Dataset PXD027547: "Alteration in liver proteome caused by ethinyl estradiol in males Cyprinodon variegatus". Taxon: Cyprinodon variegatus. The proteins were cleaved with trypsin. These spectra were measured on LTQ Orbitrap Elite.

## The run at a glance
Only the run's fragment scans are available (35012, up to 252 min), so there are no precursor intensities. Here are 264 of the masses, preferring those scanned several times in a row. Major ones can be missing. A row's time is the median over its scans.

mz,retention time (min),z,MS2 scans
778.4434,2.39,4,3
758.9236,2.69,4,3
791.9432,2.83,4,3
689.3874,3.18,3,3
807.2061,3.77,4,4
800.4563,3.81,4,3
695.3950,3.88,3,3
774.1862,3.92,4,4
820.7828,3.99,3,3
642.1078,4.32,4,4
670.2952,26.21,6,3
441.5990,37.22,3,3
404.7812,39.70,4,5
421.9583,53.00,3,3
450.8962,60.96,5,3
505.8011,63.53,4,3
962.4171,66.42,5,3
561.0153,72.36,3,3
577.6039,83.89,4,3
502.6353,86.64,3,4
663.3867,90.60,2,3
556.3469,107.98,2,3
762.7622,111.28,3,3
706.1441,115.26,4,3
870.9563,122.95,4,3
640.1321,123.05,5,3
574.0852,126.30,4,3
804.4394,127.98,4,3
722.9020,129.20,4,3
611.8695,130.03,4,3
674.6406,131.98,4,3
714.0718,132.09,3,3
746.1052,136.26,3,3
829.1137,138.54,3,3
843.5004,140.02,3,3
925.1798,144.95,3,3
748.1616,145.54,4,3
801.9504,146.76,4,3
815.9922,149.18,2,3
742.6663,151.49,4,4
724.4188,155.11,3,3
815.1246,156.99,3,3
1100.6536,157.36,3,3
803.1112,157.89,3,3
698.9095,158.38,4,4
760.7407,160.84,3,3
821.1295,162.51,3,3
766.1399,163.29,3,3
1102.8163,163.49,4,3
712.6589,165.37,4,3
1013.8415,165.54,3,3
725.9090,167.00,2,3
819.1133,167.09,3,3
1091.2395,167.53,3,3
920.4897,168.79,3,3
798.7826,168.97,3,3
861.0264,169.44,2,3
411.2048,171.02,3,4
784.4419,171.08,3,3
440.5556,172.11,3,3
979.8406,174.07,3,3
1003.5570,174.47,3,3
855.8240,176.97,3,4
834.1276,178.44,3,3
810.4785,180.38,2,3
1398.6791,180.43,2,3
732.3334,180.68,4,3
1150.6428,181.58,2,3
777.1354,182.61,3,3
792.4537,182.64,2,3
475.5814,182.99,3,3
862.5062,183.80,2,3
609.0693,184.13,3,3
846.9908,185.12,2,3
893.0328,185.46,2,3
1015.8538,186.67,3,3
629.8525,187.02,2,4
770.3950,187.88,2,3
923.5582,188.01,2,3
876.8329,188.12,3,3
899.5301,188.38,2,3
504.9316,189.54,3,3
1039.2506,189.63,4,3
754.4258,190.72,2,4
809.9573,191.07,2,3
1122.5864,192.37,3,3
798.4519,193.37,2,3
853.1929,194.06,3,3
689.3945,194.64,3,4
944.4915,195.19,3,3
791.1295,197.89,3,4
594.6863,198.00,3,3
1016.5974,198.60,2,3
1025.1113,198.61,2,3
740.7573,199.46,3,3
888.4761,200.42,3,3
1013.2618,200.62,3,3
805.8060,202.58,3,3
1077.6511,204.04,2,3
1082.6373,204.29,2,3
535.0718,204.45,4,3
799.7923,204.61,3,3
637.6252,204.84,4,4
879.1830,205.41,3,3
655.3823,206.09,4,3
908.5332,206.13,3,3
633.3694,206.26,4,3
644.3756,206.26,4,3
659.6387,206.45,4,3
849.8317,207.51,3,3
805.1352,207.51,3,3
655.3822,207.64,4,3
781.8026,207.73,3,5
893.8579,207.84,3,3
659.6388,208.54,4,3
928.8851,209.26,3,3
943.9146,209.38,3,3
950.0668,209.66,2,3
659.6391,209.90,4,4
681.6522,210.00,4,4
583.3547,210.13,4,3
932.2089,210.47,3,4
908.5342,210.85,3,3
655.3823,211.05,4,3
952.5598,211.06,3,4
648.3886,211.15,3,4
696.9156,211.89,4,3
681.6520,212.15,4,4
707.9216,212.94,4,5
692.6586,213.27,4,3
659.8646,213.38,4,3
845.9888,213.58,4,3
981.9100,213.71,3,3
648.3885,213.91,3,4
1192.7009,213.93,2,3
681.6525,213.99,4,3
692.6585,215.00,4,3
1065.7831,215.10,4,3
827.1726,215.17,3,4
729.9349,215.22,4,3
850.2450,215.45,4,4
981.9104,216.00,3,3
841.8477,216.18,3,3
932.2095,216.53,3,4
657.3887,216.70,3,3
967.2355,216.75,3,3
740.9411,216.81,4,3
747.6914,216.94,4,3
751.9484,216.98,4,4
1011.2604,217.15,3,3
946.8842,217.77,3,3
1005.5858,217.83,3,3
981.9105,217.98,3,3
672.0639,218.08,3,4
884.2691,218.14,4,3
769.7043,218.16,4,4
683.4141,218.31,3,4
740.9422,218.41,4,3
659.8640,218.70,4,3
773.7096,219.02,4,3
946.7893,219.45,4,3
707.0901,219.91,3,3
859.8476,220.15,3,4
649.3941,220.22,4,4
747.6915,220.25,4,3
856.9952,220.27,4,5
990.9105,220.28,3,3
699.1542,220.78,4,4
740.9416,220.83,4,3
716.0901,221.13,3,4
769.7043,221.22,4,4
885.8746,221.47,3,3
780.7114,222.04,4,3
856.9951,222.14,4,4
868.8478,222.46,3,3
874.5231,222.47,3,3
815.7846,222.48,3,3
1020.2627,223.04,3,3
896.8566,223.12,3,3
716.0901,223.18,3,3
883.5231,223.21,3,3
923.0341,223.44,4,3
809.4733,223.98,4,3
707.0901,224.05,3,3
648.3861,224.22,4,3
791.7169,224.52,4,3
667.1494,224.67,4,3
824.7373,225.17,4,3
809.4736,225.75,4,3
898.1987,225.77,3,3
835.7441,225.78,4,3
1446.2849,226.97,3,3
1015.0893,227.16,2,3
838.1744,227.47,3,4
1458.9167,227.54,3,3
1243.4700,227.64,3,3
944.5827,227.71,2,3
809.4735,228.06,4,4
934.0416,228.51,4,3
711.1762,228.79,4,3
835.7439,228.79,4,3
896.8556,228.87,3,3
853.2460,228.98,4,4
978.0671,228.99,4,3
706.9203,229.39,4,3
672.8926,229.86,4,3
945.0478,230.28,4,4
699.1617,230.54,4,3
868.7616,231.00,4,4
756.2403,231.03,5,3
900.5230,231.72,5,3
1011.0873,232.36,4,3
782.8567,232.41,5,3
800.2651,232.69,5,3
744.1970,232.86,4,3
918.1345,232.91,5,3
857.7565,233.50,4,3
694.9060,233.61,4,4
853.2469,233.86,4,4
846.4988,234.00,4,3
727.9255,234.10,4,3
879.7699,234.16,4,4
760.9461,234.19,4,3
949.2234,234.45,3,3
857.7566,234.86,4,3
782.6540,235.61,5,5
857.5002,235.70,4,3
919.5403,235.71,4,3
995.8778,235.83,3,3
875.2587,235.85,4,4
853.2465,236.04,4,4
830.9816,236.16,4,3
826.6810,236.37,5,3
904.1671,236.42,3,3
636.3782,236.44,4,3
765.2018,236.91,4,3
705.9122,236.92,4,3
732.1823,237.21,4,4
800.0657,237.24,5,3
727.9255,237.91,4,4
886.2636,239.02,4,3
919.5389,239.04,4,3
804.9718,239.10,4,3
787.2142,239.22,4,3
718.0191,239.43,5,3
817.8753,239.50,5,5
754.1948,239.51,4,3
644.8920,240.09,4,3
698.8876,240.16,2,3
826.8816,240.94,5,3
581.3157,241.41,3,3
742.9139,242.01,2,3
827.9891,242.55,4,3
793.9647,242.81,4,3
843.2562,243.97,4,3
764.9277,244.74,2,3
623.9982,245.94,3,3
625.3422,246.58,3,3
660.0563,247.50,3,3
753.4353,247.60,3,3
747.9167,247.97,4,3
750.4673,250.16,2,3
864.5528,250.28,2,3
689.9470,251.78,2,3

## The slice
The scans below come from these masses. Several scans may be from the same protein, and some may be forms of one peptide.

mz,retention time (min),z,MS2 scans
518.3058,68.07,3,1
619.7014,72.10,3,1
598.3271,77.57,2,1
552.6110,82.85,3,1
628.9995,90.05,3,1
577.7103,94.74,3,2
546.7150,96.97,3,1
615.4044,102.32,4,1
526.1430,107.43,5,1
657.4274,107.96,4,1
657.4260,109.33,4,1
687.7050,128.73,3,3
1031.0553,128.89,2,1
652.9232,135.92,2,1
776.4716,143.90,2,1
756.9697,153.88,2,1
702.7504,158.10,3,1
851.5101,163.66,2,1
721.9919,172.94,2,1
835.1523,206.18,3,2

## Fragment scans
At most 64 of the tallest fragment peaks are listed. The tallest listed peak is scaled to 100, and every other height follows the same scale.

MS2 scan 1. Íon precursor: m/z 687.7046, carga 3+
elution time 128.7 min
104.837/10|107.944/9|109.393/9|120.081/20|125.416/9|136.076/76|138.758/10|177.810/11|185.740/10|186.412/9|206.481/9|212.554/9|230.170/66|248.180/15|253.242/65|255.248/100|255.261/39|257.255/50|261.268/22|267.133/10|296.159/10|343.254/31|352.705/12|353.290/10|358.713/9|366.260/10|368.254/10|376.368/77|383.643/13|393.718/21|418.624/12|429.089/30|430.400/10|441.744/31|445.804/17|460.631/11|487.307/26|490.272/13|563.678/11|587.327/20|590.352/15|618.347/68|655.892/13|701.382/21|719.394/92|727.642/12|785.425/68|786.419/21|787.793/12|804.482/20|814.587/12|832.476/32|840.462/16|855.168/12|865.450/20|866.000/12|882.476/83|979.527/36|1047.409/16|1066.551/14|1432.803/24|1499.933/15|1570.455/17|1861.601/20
Likeliest peptide: [TMT6plex]-LSGMTLYSPPPTNLQGR, very strong
Matched peaks:
Y immonium: 136.08
tag ion: 230.17
internal PPT: 296.16
b1: 343.25
y8 2+: 441.74
b3: 487.31
y9 2+: 490.27
y5: 587.33
a4: 590.35
b4: 618.35
b5-H2O: 701.38
b5: 719.39
y7: 785.43
a6: 804.48
b6: 832.48
y8-NH3: 865.45
y8: 882.48
y9: 979.53
y10: 1066.55

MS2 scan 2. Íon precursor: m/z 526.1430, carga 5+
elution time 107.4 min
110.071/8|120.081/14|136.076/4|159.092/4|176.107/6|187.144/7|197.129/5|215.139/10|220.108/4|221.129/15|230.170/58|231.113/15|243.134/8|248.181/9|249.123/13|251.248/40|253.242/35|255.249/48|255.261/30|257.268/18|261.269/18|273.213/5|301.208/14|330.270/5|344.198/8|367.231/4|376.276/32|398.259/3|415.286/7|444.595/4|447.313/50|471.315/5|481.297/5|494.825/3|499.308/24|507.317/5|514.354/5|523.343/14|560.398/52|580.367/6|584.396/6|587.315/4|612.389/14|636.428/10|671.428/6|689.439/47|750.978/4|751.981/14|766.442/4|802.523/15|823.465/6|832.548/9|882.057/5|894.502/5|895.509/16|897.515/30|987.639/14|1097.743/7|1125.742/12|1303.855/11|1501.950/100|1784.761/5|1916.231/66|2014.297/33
Likeliest peptide: [TMT6plex]-APTIVGK[TMT6plex]PTNK[TMT6plex]PVLFK[TMT6plex], very strong
Matched peaks:
F immonium: 120.08
tag ion: 230.17
a1: 273.21
b1: 301.21
y1: 376.28
b2: 398.26
a3: 471.32
b3-H2O: 481.30
b3: 499.31
internal VGK[TMT6plex]: 514.35
y2: 523.34
a4: 584.40
b4: 612.39
y3: 636.43
y5: 832.55
a7: 1097.74
b7: 1125.74
y7: 1303.86
y9: 1501.95
y11: 1916.23

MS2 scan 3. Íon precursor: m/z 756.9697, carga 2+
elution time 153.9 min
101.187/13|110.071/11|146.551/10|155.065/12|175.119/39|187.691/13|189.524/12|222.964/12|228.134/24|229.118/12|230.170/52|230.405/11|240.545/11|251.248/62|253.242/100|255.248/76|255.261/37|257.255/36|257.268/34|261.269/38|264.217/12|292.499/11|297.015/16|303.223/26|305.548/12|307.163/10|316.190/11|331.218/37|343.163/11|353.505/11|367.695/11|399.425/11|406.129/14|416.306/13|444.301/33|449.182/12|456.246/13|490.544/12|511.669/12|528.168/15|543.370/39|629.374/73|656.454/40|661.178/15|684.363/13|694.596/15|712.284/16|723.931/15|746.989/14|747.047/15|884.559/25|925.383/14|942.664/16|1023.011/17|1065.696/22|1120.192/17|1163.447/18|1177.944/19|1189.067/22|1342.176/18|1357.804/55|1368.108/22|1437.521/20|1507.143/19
Likeliest peptide: [TMT6plex]-TLVLLDNLNIR, very strong
Matched peaks:
y1: 175.12
tag ion: 230.17
a1: 303.22
b1: 331.22
internal LDN: 343.16
a2: 416.31
b2: 444.30
internal LLDN: 456.25
b3: 543.37
y5: 629.37
b4: 656.45
b6: 884.56

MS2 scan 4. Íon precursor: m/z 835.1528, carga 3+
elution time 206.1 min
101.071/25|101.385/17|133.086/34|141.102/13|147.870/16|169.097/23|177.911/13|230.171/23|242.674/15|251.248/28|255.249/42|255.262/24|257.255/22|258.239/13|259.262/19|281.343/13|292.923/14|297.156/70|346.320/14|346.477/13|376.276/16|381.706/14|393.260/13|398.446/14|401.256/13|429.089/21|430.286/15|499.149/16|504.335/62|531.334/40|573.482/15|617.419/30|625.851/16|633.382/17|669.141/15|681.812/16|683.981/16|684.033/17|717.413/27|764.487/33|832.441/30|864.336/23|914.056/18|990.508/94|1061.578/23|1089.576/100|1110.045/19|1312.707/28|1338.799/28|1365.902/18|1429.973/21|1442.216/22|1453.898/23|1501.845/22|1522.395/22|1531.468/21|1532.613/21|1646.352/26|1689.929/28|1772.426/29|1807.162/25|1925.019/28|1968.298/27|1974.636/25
Likeliest peptide: [TMT6plex]-VTTWDTGVPAQLLQFIGAK[TMT6plex], very strong
Matched peaks:
Q immonium: 101.07
tag ion: 230.17
internal PAQ: 297.16
y1: 376.28
b2: 430.29
y3: 504.34
b3: 531.33
y4: 617.42
b4: 717.41
y5: 764.49
b5: 832.44
b7: 990.51
a8: 1061.58
b8: 1089.58

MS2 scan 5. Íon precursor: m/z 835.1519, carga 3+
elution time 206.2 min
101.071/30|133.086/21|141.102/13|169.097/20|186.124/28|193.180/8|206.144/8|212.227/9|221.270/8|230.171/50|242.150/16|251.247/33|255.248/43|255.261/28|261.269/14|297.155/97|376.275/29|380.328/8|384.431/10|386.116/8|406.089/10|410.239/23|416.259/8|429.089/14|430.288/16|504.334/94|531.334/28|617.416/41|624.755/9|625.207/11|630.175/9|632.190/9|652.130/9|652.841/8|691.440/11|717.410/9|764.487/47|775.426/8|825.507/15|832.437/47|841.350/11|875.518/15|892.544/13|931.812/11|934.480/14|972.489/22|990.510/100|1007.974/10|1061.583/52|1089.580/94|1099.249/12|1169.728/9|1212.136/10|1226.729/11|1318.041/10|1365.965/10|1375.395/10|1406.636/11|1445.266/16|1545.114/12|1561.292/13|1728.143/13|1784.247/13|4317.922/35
Same precursor as scan 4 and at about the same time. The peaks in common include scan 4's b4, b5, b7, b8, y1, y3, y4 and y5.
Likeliest peptide: [TMT6plex]-VTTWDTGVPAQLLQFIGAK[TMT6plex], very strong
Matched peaks:
Q immonium: 101.07
tag ion: 230.17
internal IGA: 242.15
internal PAQ: 297.16
y1: 376.28
internal PAQL: 410.24
b2: 430.29
y3: 504.33
b3: 531.33
y4: 617.42
b4: 717.41
y5: 764.49
b5: 832.44
y6-NH3: 875.52
y6: 892.54
b7-H2O: 972.49
b7: 990.51
a8: 1061.58
b8: 1089.58

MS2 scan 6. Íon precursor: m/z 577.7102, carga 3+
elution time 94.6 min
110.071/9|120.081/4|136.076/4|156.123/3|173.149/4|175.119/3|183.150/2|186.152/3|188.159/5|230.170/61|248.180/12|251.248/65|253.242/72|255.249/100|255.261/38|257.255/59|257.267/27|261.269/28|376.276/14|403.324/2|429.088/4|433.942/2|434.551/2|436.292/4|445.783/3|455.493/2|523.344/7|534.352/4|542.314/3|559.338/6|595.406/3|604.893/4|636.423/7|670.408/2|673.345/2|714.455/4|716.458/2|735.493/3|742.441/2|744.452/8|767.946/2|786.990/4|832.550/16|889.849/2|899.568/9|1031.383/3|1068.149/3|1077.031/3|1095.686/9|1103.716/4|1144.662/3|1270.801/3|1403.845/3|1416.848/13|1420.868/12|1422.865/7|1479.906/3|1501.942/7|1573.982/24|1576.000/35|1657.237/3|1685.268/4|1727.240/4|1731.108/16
Against scan 2, the neutral mass is about 895.57 Da lighter. The peaks in common include scan 2's y1, y2, y3 and y5.
Likeliest peptide: [TMT6plex]-PTNK[TMT6plex]PVLFK[TMT6plex], strong
Matched peaks:
F immonium: 120.08
tag ion: 230.17
y1: 376.28
y2: 523.34
b3: 542.31
y6 2+: 595.41
b7 2+: 604.89
y3: 636.42
y4: 735.49
y5: 832.55
b4: 899.57
b6: 1095.69
precursor: 1731.11

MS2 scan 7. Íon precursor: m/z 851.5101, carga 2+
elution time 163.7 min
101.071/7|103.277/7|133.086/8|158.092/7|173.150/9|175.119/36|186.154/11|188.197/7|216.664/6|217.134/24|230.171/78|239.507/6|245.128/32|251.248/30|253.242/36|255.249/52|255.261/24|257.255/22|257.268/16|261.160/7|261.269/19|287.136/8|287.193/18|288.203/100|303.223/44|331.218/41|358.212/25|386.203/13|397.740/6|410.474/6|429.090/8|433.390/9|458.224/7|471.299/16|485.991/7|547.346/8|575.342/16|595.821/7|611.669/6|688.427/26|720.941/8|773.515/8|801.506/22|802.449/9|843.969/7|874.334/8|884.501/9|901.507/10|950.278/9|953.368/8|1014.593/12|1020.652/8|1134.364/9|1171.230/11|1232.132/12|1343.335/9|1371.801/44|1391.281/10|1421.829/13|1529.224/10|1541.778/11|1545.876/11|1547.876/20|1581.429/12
Likeliest peptide: [TMT6plex]-TPFLLVGTQIDLR, moderate; alternatively [TMT6plex]-TPFLLVGTQLDLR, very weak
Mass alone cannot separate the I and L versions.
Matched peaks, assuming the first:
Q immonium: 101.07
y1-NH3: 158.09
y1: 175.12
tag ion: 230.17
internal GTQ: 287.14
y2: 288.20
a1: 303.22
b1: 331.22
internal PFL: 358.21
y3-NH3: 386.20
internal TQID: 458.22
internal PFLL: 471.30
a3: 547.35
b3: 575.34
b4: 688.43
a5: 773.52
b5: 801.51
y7: 802.45
y8: 901.51
y9: 1014.59
y12: 1371.80

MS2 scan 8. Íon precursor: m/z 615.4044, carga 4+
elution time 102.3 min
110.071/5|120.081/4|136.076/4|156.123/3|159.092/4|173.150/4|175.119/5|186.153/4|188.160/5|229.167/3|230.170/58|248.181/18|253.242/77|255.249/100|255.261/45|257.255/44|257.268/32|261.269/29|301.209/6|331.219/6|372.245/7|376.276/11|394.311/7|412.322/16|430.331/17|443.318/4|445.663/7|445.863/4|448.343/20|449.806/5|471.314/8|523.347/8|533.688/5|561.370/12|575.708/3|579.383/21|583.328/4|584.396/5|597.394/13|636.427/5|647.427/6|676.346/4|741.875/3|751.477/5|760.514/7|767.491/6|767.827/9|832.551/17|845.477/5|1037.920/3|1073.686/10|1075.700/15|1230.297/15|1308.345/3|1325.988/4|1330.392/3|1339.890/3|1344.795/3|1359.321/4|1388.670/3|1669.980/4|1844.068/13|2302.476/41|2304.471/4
Against scan 2, the neutral mass is about 168.09 Da lighter. The peaks in common include scan 2's y1, y2, y3 and y5. Moved by the same mass: scan 2's b3 to 331.22 (b1 here).
Likeliest peptide: [TMT6plex]-TIVGK[TMT6plex]PTNK[TMT6plex]PVLFK[TMT6plex], strong
Matched peaks:
F immonium: 120.08
tag ion: 230.17
b1: 331.22
y1: 376.28
y2: 523.35
y3: 636.43
y9 2+: 751.48
y5: 832.55

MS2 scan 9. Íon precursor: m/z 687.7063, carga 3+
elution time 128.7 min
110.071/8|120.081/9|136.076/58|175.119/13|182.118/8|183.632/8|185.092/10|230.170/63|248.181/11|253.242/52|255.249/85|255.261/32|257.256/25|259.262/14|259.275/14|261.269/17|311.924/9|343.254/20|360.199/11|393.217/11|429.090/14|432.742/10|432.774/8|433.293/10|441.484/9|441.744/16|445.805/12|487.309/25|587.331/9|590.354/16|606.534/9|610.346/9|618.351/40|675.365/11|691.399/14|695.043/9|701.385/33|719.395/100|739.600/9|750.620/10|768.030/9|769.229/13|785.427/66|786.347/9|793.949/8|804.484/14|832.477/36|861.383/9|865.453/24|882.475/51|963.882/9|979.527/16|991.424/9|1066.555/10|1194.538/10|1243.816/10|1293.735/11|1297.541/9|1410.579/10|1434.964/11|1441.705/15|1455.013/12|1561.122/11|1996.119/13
The same precursor as scan 1 and at about the same time. Shared peaks include that scan's b5, b6, y5, y7, y8, y8 2+, y9 and y10.
Likeliest peptide: [TMT6plex]-LSGMTLYSPPPTNLQGR, very strong
Matched peaks:
Y immonium: 136.08
y1: 175.12
internal SP: 185.09
tag ion: 230.17
b1: 343.25
y3: 360.20
y7 2+: 393.22
y8-H2O 2+: 432.74
y8 2+: 441.74
b3: 487.31
y5: 587.33
a4: 590.35
b4: 618.35
a5: 691.40
b5-H2O: 701.39
b5: 719.40
y7: 785.43
a6: 804.48
b6: 832.48
y8-NH3: 865.45
y8: 882.48
y9: 979.53
y10: 1066.56

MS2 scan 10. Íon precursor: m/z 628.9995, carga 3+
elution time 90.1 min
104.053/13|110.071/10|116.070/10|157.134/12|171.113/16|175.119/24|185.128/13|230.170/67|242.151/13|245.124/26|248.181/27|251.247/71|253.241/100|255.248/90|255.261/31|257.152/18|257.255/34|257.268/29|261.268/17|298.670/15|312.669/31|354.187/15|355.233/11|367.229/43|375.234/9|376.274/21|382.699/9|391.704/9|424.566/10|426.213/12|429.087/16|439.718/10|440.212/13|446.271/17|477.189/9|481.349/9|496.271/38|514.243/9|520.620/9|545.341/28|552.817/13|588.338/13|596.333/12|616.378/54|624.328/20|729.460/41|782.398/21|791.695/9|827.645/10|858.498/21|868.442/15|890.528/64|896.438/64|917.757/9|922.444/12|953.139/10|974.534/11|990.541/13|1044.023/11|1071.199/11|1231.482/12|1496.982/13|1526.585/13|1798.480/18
Likeliest peptide: [TMT6plex]-HEQTGNMELAVALSR, very strong
Matched peaks:
M immonium: 104.05
H immonium: 110.07
y1: 175.12
tag ion: 230.17
internal AVA: 242.15
y2-NH3: 245.12
b3 2+: 312.67
b4-H2O 2+: 354.19
internal LAVA: 355.23
b1: 367.23
y3: 375.23
b5-H2O 2+: 382.70
b5 2+: 391.70
b6-H2O 2+: 439.72
b6-NH3 2+: 440.21
y4: 446.27
b2: 496.27
b7 2+: 514.24
y5: 545.34
a3: 596.33
y6: 616.38
b3: 624.33
y7: 729.46
b5: 782.40
y8: 858.50
a6: 868.44
b6: 896.44

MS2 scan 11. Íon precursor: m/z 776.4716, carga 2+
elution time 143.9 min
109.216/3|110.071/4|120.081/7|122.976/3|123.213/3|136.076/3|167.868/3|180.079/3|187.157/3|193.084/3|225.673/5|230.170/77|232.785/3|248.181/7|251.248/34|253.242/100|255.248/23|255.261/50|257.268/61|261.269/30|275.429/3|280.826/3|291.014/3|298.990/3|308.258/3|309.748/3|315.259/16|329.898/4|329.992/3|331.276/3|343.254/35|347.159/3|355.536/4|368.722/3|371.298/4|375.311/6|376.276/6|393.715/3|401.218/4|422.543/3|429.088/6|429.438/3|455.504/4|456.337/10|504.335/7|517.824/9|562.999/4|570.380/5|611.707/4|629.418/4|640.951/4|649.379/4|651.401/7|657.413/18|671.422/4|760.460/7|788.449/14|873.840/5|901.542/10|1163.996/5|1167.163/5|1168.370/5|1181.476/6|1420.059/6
Likeliest peptide: [TMT6plex]-LINSMIFQK[TMT6plex], very strong
Matched peaks:
F immonium: 120.08
tag ion: 230.17
a1: 315.26
b1: 343.25
y1: 376.28
b2: 456.34
y2: 504.34
b3: 570.38
a4: 629.42
y3: 651.40
b4: 657.41
a5: 760.46
b5: 788.45
b6: 901.54

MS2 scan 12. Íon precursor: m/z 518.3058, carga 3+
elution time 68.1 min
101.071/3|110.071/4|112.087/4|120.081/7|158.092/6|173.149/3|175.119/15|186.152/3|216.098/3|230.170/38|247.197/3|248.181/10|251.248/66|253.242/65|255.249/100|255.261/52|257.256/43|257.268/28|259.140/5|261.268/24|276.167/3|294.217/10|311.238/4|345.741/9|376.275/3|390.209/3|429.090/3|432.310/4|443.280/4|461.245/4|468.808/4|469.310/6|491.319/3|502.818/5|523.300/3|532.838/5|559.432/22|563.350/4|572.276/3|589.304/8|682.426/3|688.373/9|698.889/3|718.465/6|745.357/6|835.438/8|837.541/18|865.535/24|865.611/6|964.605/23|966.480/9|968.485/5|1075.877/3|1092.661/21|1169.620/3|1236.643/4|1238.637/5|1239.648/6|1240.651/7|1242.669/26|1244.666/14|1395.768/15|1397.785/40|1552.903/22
Likeliest peptide: [TMT6plex]-K[TMT6plex]MFVQANTR, very strong
Matched peaks:
Q immonium: 101.07
R-NH3 immonium: 112.09
F immonium: 120.08
y1-NH3: 158.09
y1: 175.12
tag ion: 230.17
y2-NH3: 259.14
y2: 276.17
b1 2+: 294.22
y3: 390.21
y4: 461.25
a1: 559.43
y5-NH3: 572.28
y5: 589.30
y6: 688.37
b2: 718.47
y7: 835.44
a3: 837.54
b3: 865.54
b4: 964.61
y8: 966.48
b5: 1092.66
precursor: 1552.90

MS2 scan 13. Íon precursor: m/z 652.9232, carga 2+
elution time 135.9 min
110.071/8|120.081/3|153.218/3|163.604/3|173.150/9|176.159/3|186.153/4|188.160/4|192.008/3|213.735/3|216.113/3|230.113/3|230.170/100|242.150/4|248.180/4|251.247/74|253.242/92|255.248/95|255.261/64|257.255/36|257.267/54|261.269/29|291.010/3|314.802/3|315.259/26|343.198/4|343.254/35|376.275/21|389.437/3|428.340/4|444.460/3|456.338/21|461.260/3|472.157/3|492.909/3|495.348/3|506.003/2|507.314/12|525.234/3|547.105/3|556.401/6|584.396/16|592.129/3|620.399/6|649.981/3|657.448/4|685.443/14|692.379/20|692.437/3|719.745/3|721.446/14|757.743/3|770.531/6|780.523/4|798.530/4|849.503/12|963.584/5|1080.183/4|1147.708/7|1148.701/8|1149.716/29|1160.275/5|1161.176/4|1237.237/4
Likeliest peptide: [TMT6plex]-LLQTLMK[TMT6plex], very strong
Matched peaks:
tag ion: 230.17
a1: 315.26
internal LQT: 343.20
b1: 343.25
y1: 376.28
a2: 428.34
b2: 456.34
y2: 507.31
a3: 556.40
b3: 584.40
y3: 620.40
a4: 657.45
b4: 685.44
y4: 721.45
a5: 770.53
b5-H2O: 780.52
b5: 798.53
y5: 849.50

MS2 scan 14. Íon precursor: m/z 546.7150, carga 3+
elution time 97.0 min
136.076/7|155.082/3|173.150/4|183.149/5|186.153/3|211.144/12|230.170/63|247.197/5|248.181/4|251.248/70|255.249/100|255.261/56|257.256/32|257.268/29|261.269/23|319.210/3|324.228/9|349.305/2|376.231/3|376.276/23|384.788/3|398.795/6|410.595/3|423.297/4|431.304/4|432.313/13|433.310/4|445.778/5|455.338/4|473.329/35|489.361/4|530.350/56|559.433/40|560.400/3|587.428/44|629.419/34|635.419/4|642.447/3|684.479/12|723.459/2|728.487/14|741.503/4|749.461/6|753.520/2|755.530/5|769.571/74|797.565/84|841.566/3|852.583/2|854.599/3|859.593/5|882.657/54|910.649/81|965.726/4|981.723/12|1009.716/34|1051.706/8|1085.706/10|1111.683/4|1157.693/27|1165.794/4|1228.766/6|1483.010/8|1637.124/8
Likeliest peptide: [TMT6plex]-K[TMT6plex]PLIVVGPK[TMT6plex], very strong
Matched peaks:
internal GP: 155.08
internal PL-CO: 183.15
internal PL: 211.14
tag ion: 230.17
internal PLI: 324.23
y1: 376.28
internal PLIV: 423.30
y2: 473.33
y3: 530.35
a1: 559.43
b1: 587.43
y4: 629.42
b2: 684.48
y5: 728.49
a3: 769.57
b3: 797.57
y6: 841.57
a4: 882.66
b4: 910.65
a5: 981.72
b5: 1009.72
y8: 1051.71

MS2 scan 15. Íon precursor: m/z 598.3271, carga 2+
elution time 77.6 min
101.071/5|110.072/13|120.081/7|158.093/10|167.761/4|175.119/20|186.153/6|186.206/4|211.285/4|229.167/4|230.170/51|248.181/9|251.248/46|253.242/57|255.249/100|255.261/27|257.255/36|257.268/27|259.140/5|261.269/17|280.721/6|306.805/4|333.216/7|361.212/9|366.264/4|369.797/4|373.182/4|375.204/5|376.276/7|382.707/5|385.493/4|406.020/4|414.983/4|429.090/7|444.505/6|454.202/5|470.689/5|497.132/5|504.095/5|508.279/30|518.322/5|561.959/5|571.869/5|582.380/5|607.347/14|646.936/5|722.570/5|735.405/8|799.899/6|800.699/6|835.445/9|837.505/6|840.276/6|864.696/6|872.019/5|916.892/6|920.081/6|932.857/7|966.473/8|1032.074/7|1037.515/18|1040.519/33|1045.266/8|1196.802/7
Relative to scan 12, the neutral mass is about 357.26 Da lighter. The peaks in common include that scan's y1 and y7. Moved by the same mass: scan 12's b2 to 361.21 (b1 here), b3 to 508.28 (b2 here), b4 to 607.35 (b3 here), b5 to 735.41 (b4 here).
Likeliest peptide: [TMT6plex]-MFVQANTR, strong
Matched peaks:
Q immonium: 101.07
F immonium: 120.08
y1-NH3: 158.09
y1: 175.12
tag ion: 230.17
y2-NH3: 259.14
a1: 333.22
b1: 361.21
y3-NH3: 373.18
b2: 508.28
b3: 607.35
b4: 735.41
y7: 835.45

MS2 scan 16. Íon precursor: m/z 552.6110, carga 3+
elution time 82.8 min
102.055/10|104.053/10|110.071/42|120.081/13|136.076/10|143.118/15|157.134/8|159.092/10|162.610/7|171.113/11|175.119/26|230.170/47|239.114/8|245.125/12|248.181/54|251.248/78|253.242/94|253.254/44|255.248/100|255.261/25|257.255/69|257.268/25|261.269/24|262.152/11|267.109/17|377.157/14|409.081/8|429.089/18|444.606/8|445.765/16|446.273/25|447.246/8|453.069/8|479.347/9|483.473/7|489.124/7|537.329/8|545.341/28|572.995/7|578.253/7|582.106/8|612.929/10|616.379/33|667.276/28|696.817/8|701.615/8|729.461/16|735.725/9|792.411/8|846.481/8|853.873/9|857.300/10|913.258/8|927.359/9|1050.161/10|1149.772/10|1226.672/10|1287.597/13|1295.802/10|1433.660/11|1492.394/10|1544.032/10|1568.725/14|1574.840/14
Compared with scan 10, this peptide measures about 229.17 Da lighter. Recurring here: that scan's y1, y4, y5, y6 and y7. Shifted by that mass: scan 10's b2 to 267.11, b6 to 667.28.
Likeliest peptide: HEQTGNMELAVALSR, very strong
Matched peaks:
E immonium: 102.06
M immonium: 104.05
H immonium: 110.07
y1: 175.12
a2: 239.11
y2-NH3: 245.13
y2: 262.15
b2: 267.11
b3-H2O: 377.16
y4: 446.27
y5: 545.34
y6: 616.38
b6: 667.28
y7: 729.46
b8: 927.36

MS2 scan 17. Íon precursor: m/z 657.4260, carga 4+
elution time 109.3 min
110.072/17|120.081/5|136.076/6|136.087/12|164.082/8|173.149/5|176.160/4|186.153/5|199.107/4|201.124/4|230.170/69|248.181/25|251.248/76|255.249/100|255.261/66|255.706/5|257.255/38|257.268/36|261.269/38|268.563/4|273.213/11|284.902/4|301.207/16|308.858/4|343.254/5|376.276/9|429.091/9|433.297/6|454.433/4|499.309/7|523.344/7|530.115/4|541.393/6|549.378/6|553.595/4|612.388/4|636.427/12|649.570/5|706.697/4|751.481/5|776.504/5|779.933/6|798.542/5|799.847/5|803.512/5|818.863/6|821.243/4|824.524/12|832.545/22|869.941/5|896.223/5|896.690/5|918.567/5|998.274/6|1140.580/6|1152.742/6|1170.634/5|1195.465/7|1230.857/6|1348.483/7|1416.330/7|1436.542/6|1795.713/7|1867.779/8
The same neutral mass as scan 2, in a different charge state, but 2 min later. Shared peaks include that scan's b1, b3, b4, y1, y2, y3 and y5.
Likeliest peptide: [TMT6plex]-APTIVGK[TMT6plex]PTNK[TMT6plex]PVLFK[TMT6plex], strong
Matched peaks:
F immonium: 120.08
tag ion: 230.17
a1: 273.21
b1: 301.21
y1: 376.28
b3: 499.31
y2: 523.34
b4: 612.39
y3: 636.43
y9 2+: 751.48
y5: 832.55

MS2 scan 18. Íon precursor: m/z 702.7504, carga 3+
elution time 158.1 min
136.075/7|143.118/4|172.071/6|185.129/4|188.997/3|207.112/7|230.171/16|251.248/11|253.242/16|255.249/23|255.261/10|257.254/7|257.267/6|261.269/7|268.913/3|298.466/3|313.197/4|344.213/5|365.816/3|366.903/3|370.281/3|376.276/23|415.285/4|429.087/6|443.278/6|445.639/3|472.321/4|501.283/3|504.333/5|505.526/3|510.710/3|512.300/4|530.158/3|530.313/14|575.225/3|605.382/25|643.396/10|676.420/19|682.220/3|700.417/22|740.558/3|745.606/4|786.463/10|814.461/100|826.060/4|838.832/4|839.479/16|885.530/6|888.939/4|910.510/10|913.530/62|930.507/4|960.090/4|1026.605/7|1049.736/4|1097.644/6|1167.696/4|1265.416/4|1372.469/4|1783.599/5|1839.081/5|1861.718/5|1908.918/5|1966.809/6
Likeliest peptide: [TMT6plex]-NVSLGNVLAVAYATQK[TMT6plex], very strong
Matched peaks:
Y immonium: 136.08
internal GN: 172.07
internal LA: 185.13
tag ion: 230.17
b1: 344.21
y1: 376.28
a2: 415.29
b2: 443.28
y2: 504.33
b3-H2O: 512.30
b3: 530.31
y3: 605.38
b4: 643.40
y4: 676.42
b5: 700.42
a6: 786.46
b6: 814.46
y5: 839.48
a7: 885.53
y6: 910.51
b7: 913.53
b8: 1026.61
b9: 1097.64

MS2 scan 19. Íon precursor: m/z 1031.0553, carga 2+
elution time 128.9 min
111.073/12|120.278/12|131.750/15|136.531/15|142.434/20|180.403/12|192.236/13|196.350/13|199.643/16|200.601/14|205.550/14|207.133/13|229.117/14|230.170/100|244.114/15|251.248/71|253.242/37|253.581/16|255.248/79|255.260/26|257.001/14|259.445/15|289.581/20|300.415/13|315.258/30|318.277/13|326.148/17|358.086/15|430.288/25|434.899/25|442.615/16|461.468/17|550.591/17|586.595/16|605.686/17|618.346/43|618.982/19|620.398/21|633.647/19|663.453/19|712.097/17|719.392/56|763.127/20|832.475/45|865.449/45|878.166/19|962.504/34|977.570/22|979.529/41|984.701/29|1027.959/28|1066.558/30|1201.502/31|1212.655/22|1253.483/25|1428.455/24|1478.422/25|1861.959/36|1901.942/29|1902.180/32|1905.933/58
Same neutral mass as scan 9, in a different charge state and at about the same time. Recurring here: scan 9's b4, b5, b6, y9 and y10.
Likeliest peptide: [TMT6plex]-LSGMTLYSPPPTNLQGR, strong
Matched peaks:
tag ion: 230.17
a1: 315.26
b2: 430.29
b4: 618.35
b5: 719.39
b6: 832.48
y8-NH3: 865.45
y9-NH3: 962.50
y9: 979.53
y10: 1066.56

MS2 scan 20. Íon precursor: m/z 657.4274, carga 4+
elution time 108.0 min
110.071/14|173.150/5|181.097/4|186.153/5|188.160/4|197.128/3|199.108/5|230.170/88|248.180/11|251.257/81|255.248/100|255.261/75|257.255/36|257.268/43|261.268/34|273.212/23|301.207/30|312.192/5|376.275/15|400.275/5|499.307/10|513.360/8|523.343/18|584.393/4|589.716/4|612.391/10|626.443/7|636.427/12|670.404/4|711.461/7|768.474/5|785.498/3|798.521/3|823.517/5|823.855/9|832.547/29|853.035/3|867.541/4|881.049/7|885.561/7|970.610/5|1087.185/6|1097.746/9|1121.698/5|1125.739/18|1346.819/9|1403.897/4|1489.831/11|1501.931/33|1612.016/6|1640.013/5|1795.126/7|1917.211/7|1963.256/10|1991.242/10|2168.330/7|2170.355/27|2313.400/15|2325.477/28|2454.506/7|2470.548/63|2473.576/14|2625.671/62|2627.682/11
The same neutral mass as scan 2, in a different charge state. Recurring here: that scan's b1, b3, b4, b7, y1, y2, y3 and y5.
Likeliest peptide: [TMT6plex]-APTIVGK[TMT6plex]PTNK[TMT6plex]PVLFK[TMT6plex], very strong
Matched peaks:
tag ion: 230.17
a1: 273.21
b1: 301.21
internal PTI: 312.19
y1: 376.28
b3: 499.31
y2: 523.34
a4: 584.39
b4: 612.39
y3: 636.43
internal K[TMT6plex]PTN: 670.40
b5: 711.46
b6: 768.47
y5: 832.55
a7: 1097.75
b7: 1125.74
b11: 1795.13
a13: 1963.26
b13: 1991.24

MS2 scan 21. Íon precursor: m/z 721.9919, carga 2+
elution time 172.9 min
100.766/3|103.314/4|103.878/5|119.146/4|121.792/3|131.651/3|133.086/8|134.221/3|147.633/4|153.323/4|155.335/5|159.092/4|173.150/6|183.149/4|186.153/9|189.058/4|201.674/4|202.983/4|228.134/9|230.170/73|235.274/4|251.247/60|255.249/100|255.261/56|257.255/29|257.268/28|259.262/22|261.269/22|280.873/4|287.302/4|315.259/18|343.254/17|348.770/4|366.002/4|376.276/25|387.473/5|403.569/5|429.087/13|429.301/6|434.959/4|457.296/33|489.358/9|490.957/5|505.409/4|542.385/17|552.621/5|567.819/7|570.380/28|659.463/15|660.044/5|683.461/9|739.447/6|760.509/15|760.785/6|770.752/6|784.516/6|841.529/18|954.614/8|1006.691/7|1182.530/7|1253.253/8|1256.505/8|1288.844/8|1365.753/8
Likeliest peptide: [TMT6plex]-LNLLTGLLK[TMT6plex], very strong
Matched peaks:
tag ion: 230.17
a1: 315.26
b1: 343.25
y1: 376.28
a2: 429.30
b2: 457.30
y2: 489.36
a3: 542.39
b3: 570.38
y4: 659.46
b4: 683.46
y5: 760.51
b5: 784.52
b6: 841.53
b7: 954.61

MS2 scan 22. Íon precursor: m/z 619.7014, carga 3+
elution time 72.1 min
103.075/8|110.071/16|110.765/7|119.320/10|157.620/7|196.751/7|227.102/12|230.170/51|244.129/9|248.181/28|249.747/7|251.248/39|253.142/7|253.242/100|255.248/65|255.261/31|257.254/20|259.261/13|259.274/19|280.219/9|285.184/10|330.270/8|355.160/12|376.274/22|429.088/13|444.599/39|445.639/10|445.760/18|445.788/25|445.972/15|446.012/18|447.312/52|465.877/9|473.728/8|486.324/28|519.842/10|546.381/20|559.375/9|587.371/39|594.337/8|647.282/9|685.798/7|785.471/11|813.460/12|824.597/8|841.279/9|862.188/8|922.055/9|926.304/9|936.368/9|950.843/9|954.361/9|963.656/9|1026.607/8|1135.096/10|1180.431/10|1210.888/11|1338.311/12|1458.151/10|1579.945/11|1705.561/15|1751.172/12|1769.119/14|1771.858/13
Likeliest peptide: K[TMT6plex]QTPEQLEQVAK[TMT6plex], strong
Matched peaks:
tag ion: 230.17
b3-H2O 2+: 285.18
a1: 330.27
internal PEQ: 355.16
y1: 376.27
y2: 447.31
b2: 486.32
y3: 546.38
a3: 559.38
b3: 587.37
y5-H2O: 785.47
b5: 813.46
y7-H2O: 1026.61

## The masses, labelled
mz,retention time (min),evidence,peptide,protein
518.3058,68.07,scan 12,[TMT6plex]-K[TMT6plex]MFVQANTR,Dipeptidyl peptidase 3 (A0A3Q2E713)
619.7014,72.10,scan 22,K[TMT6plex]QTPEQLEQVAK[TMT6plex],Dipeptidyl peptidase 3 (A0A3Q2E713)
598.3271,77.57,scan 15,[TMT6plex]-MFVQANTR,Dipeptidyl peptidase 3 (A0A3Q2E713)
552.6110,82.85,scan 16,HEQTGNMELAVALSR,Dolichyl-diphosphooligosaccharide--protein glycosyltransferase 48 kDa subunit (A0A3Q2FLN6)
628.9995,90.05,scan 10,[TMT6plex]-HEQTGNMELAVALSR,Dolichyl-diphosphooligosaccharide--protein glycosyltransferase 48 kDa subunit (A0A3Q2FLN6)
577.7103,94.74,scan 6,[TMT6plex]-PTNK[TMT6plex]PVLFK[TMT6plex],Dolichyl-diphosphooligosaccharide--protein glycosyltransferase 48 kDa subunit (A0A3Q2FLN6)
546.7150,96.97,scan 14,[TMT6plex]-K[TMT6plex]PLIVVGPK[TMT6plex],2-oxoadipate dehydrogenase complex component E1 (A0A3Q2CPD6)
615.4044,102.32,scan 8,[TMT6plex]-TIVGK[TMT6plex]PTNK[TMT6plex]PVLFK[TMT6plex],Dolichyl-diphosphooligosaccharide--protein glycosyltransferase 48 kDa subunit (A0A3Q2FLN6)
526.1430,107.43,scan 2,[TMT6plex]-APTIVGK[TMT6plex]PTNK[TMT6plex]PVLFK[TMT6plex],Dolichyl-diphosphooligosaccharide--protein glycosyltransferase 48 kDa subunit (A0A3Q2FLN6)
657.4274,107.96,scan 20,[TMT6plex]-APTIVGK[TMT6plex]PTNK[TMT6plex]PVLFK[TMT6plex],Dolichyl-diphosphooligosaccharide--protein glycosyltransferase 48 kDa subunit (A0A3Q2FLN6)
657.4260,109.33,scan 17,[TMT6plex]-APTIVGK[TMT6plex]PTNK[TMT6plex]PVLFK[TMT6plex],Dolichyl-diphosphooligosaccharide--protein glycosyltransferase 48 kDa subunit (A0A3Q2FLN6)
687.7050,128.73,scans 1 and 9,[TMT6plex]-LSGMTLYSPPPTNLQGR,2-oxoadipate dehydrogenase complex component E1 (A0A3Q2CPD6)
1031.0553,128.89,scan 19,[TMT6plex]-LSGMTLYSPPPTNLQGR,2-oxoadipate dehydrogenase complex component E1 (A0A3Q2CPD6)
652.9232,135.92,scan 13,[TMT6plex]-LLQTLMK[TMT6plex],Mesoderm specific transcript (A0A3Q2CPY6)
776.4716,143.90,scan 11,[TMT6plex]-LINSMIFQK[TMT6plex],Mesoderm specific transcript (A0A3Q2CPY6)
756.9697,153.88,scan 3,[TMT6plex]-TLVLLDNLNIR,Dolichyl-diphosphooligosaccharide--protein glycosyltransferase 48 kDa subunit (A0A3Q2FLN6)
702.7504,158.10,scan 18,[TMT6plex]-NVSLGNVLAVAYATQK[TMT6plex],Dipeptidyl peptidase 3 (A0A3Q2E713)
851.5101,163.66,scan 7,[TMT6plex]-TPFLLVGTQIDLR (I or L uncertain),Cell division control protein 42 homolog (A0A3Q2EFP1)
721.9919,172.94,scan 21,[TMT6plex]-LNLLTGLLK[TMT6plex],2-oxoadipate dehydrogenase complex component E1 (A0A3Q2CPD6)
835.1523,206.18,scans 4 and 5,[TMT6plex]-VTTWDTGVPAQLLQFIGAK[TMT6plex],2-oxoadipate dehydrogenase complex component E1 (A0A3Q2CPD6)

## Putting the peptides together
- Scans 1, 4, 5, 9, 14, 19 and 21: 4 peptides of 2-oxoadipate dehydrogenase complex component E1 (A0A3Q2CPD6). These scans cover residues 232-240, 497-513, 524-542 and 764-772 of its 923 residues.
- Scans 2, 3, 6, 8, 10, 16, 17 and 20: 5 peptides of Dolichyl-diphosphooligosaccharide--protein glycosyltransferase 48 kDa subunit (A0A3Q2FLN6). These scans cover residues 56-66, 192-207 and 292-306 of its 465 residues.
- Scans 11 and 13: 2 peptides of Mesoderm specific transcript (A0A3Q2CPY6). These scans cover residues 133-139 and 151-159 of its 279 residues.
- Scans 12, 15, 18 and 22: 4 peptides of Dipeptidyl peptidase 3 (A0A3Q2E713). These scans cover residues 69-80, 405-420 and 669-677 of its 726 residues.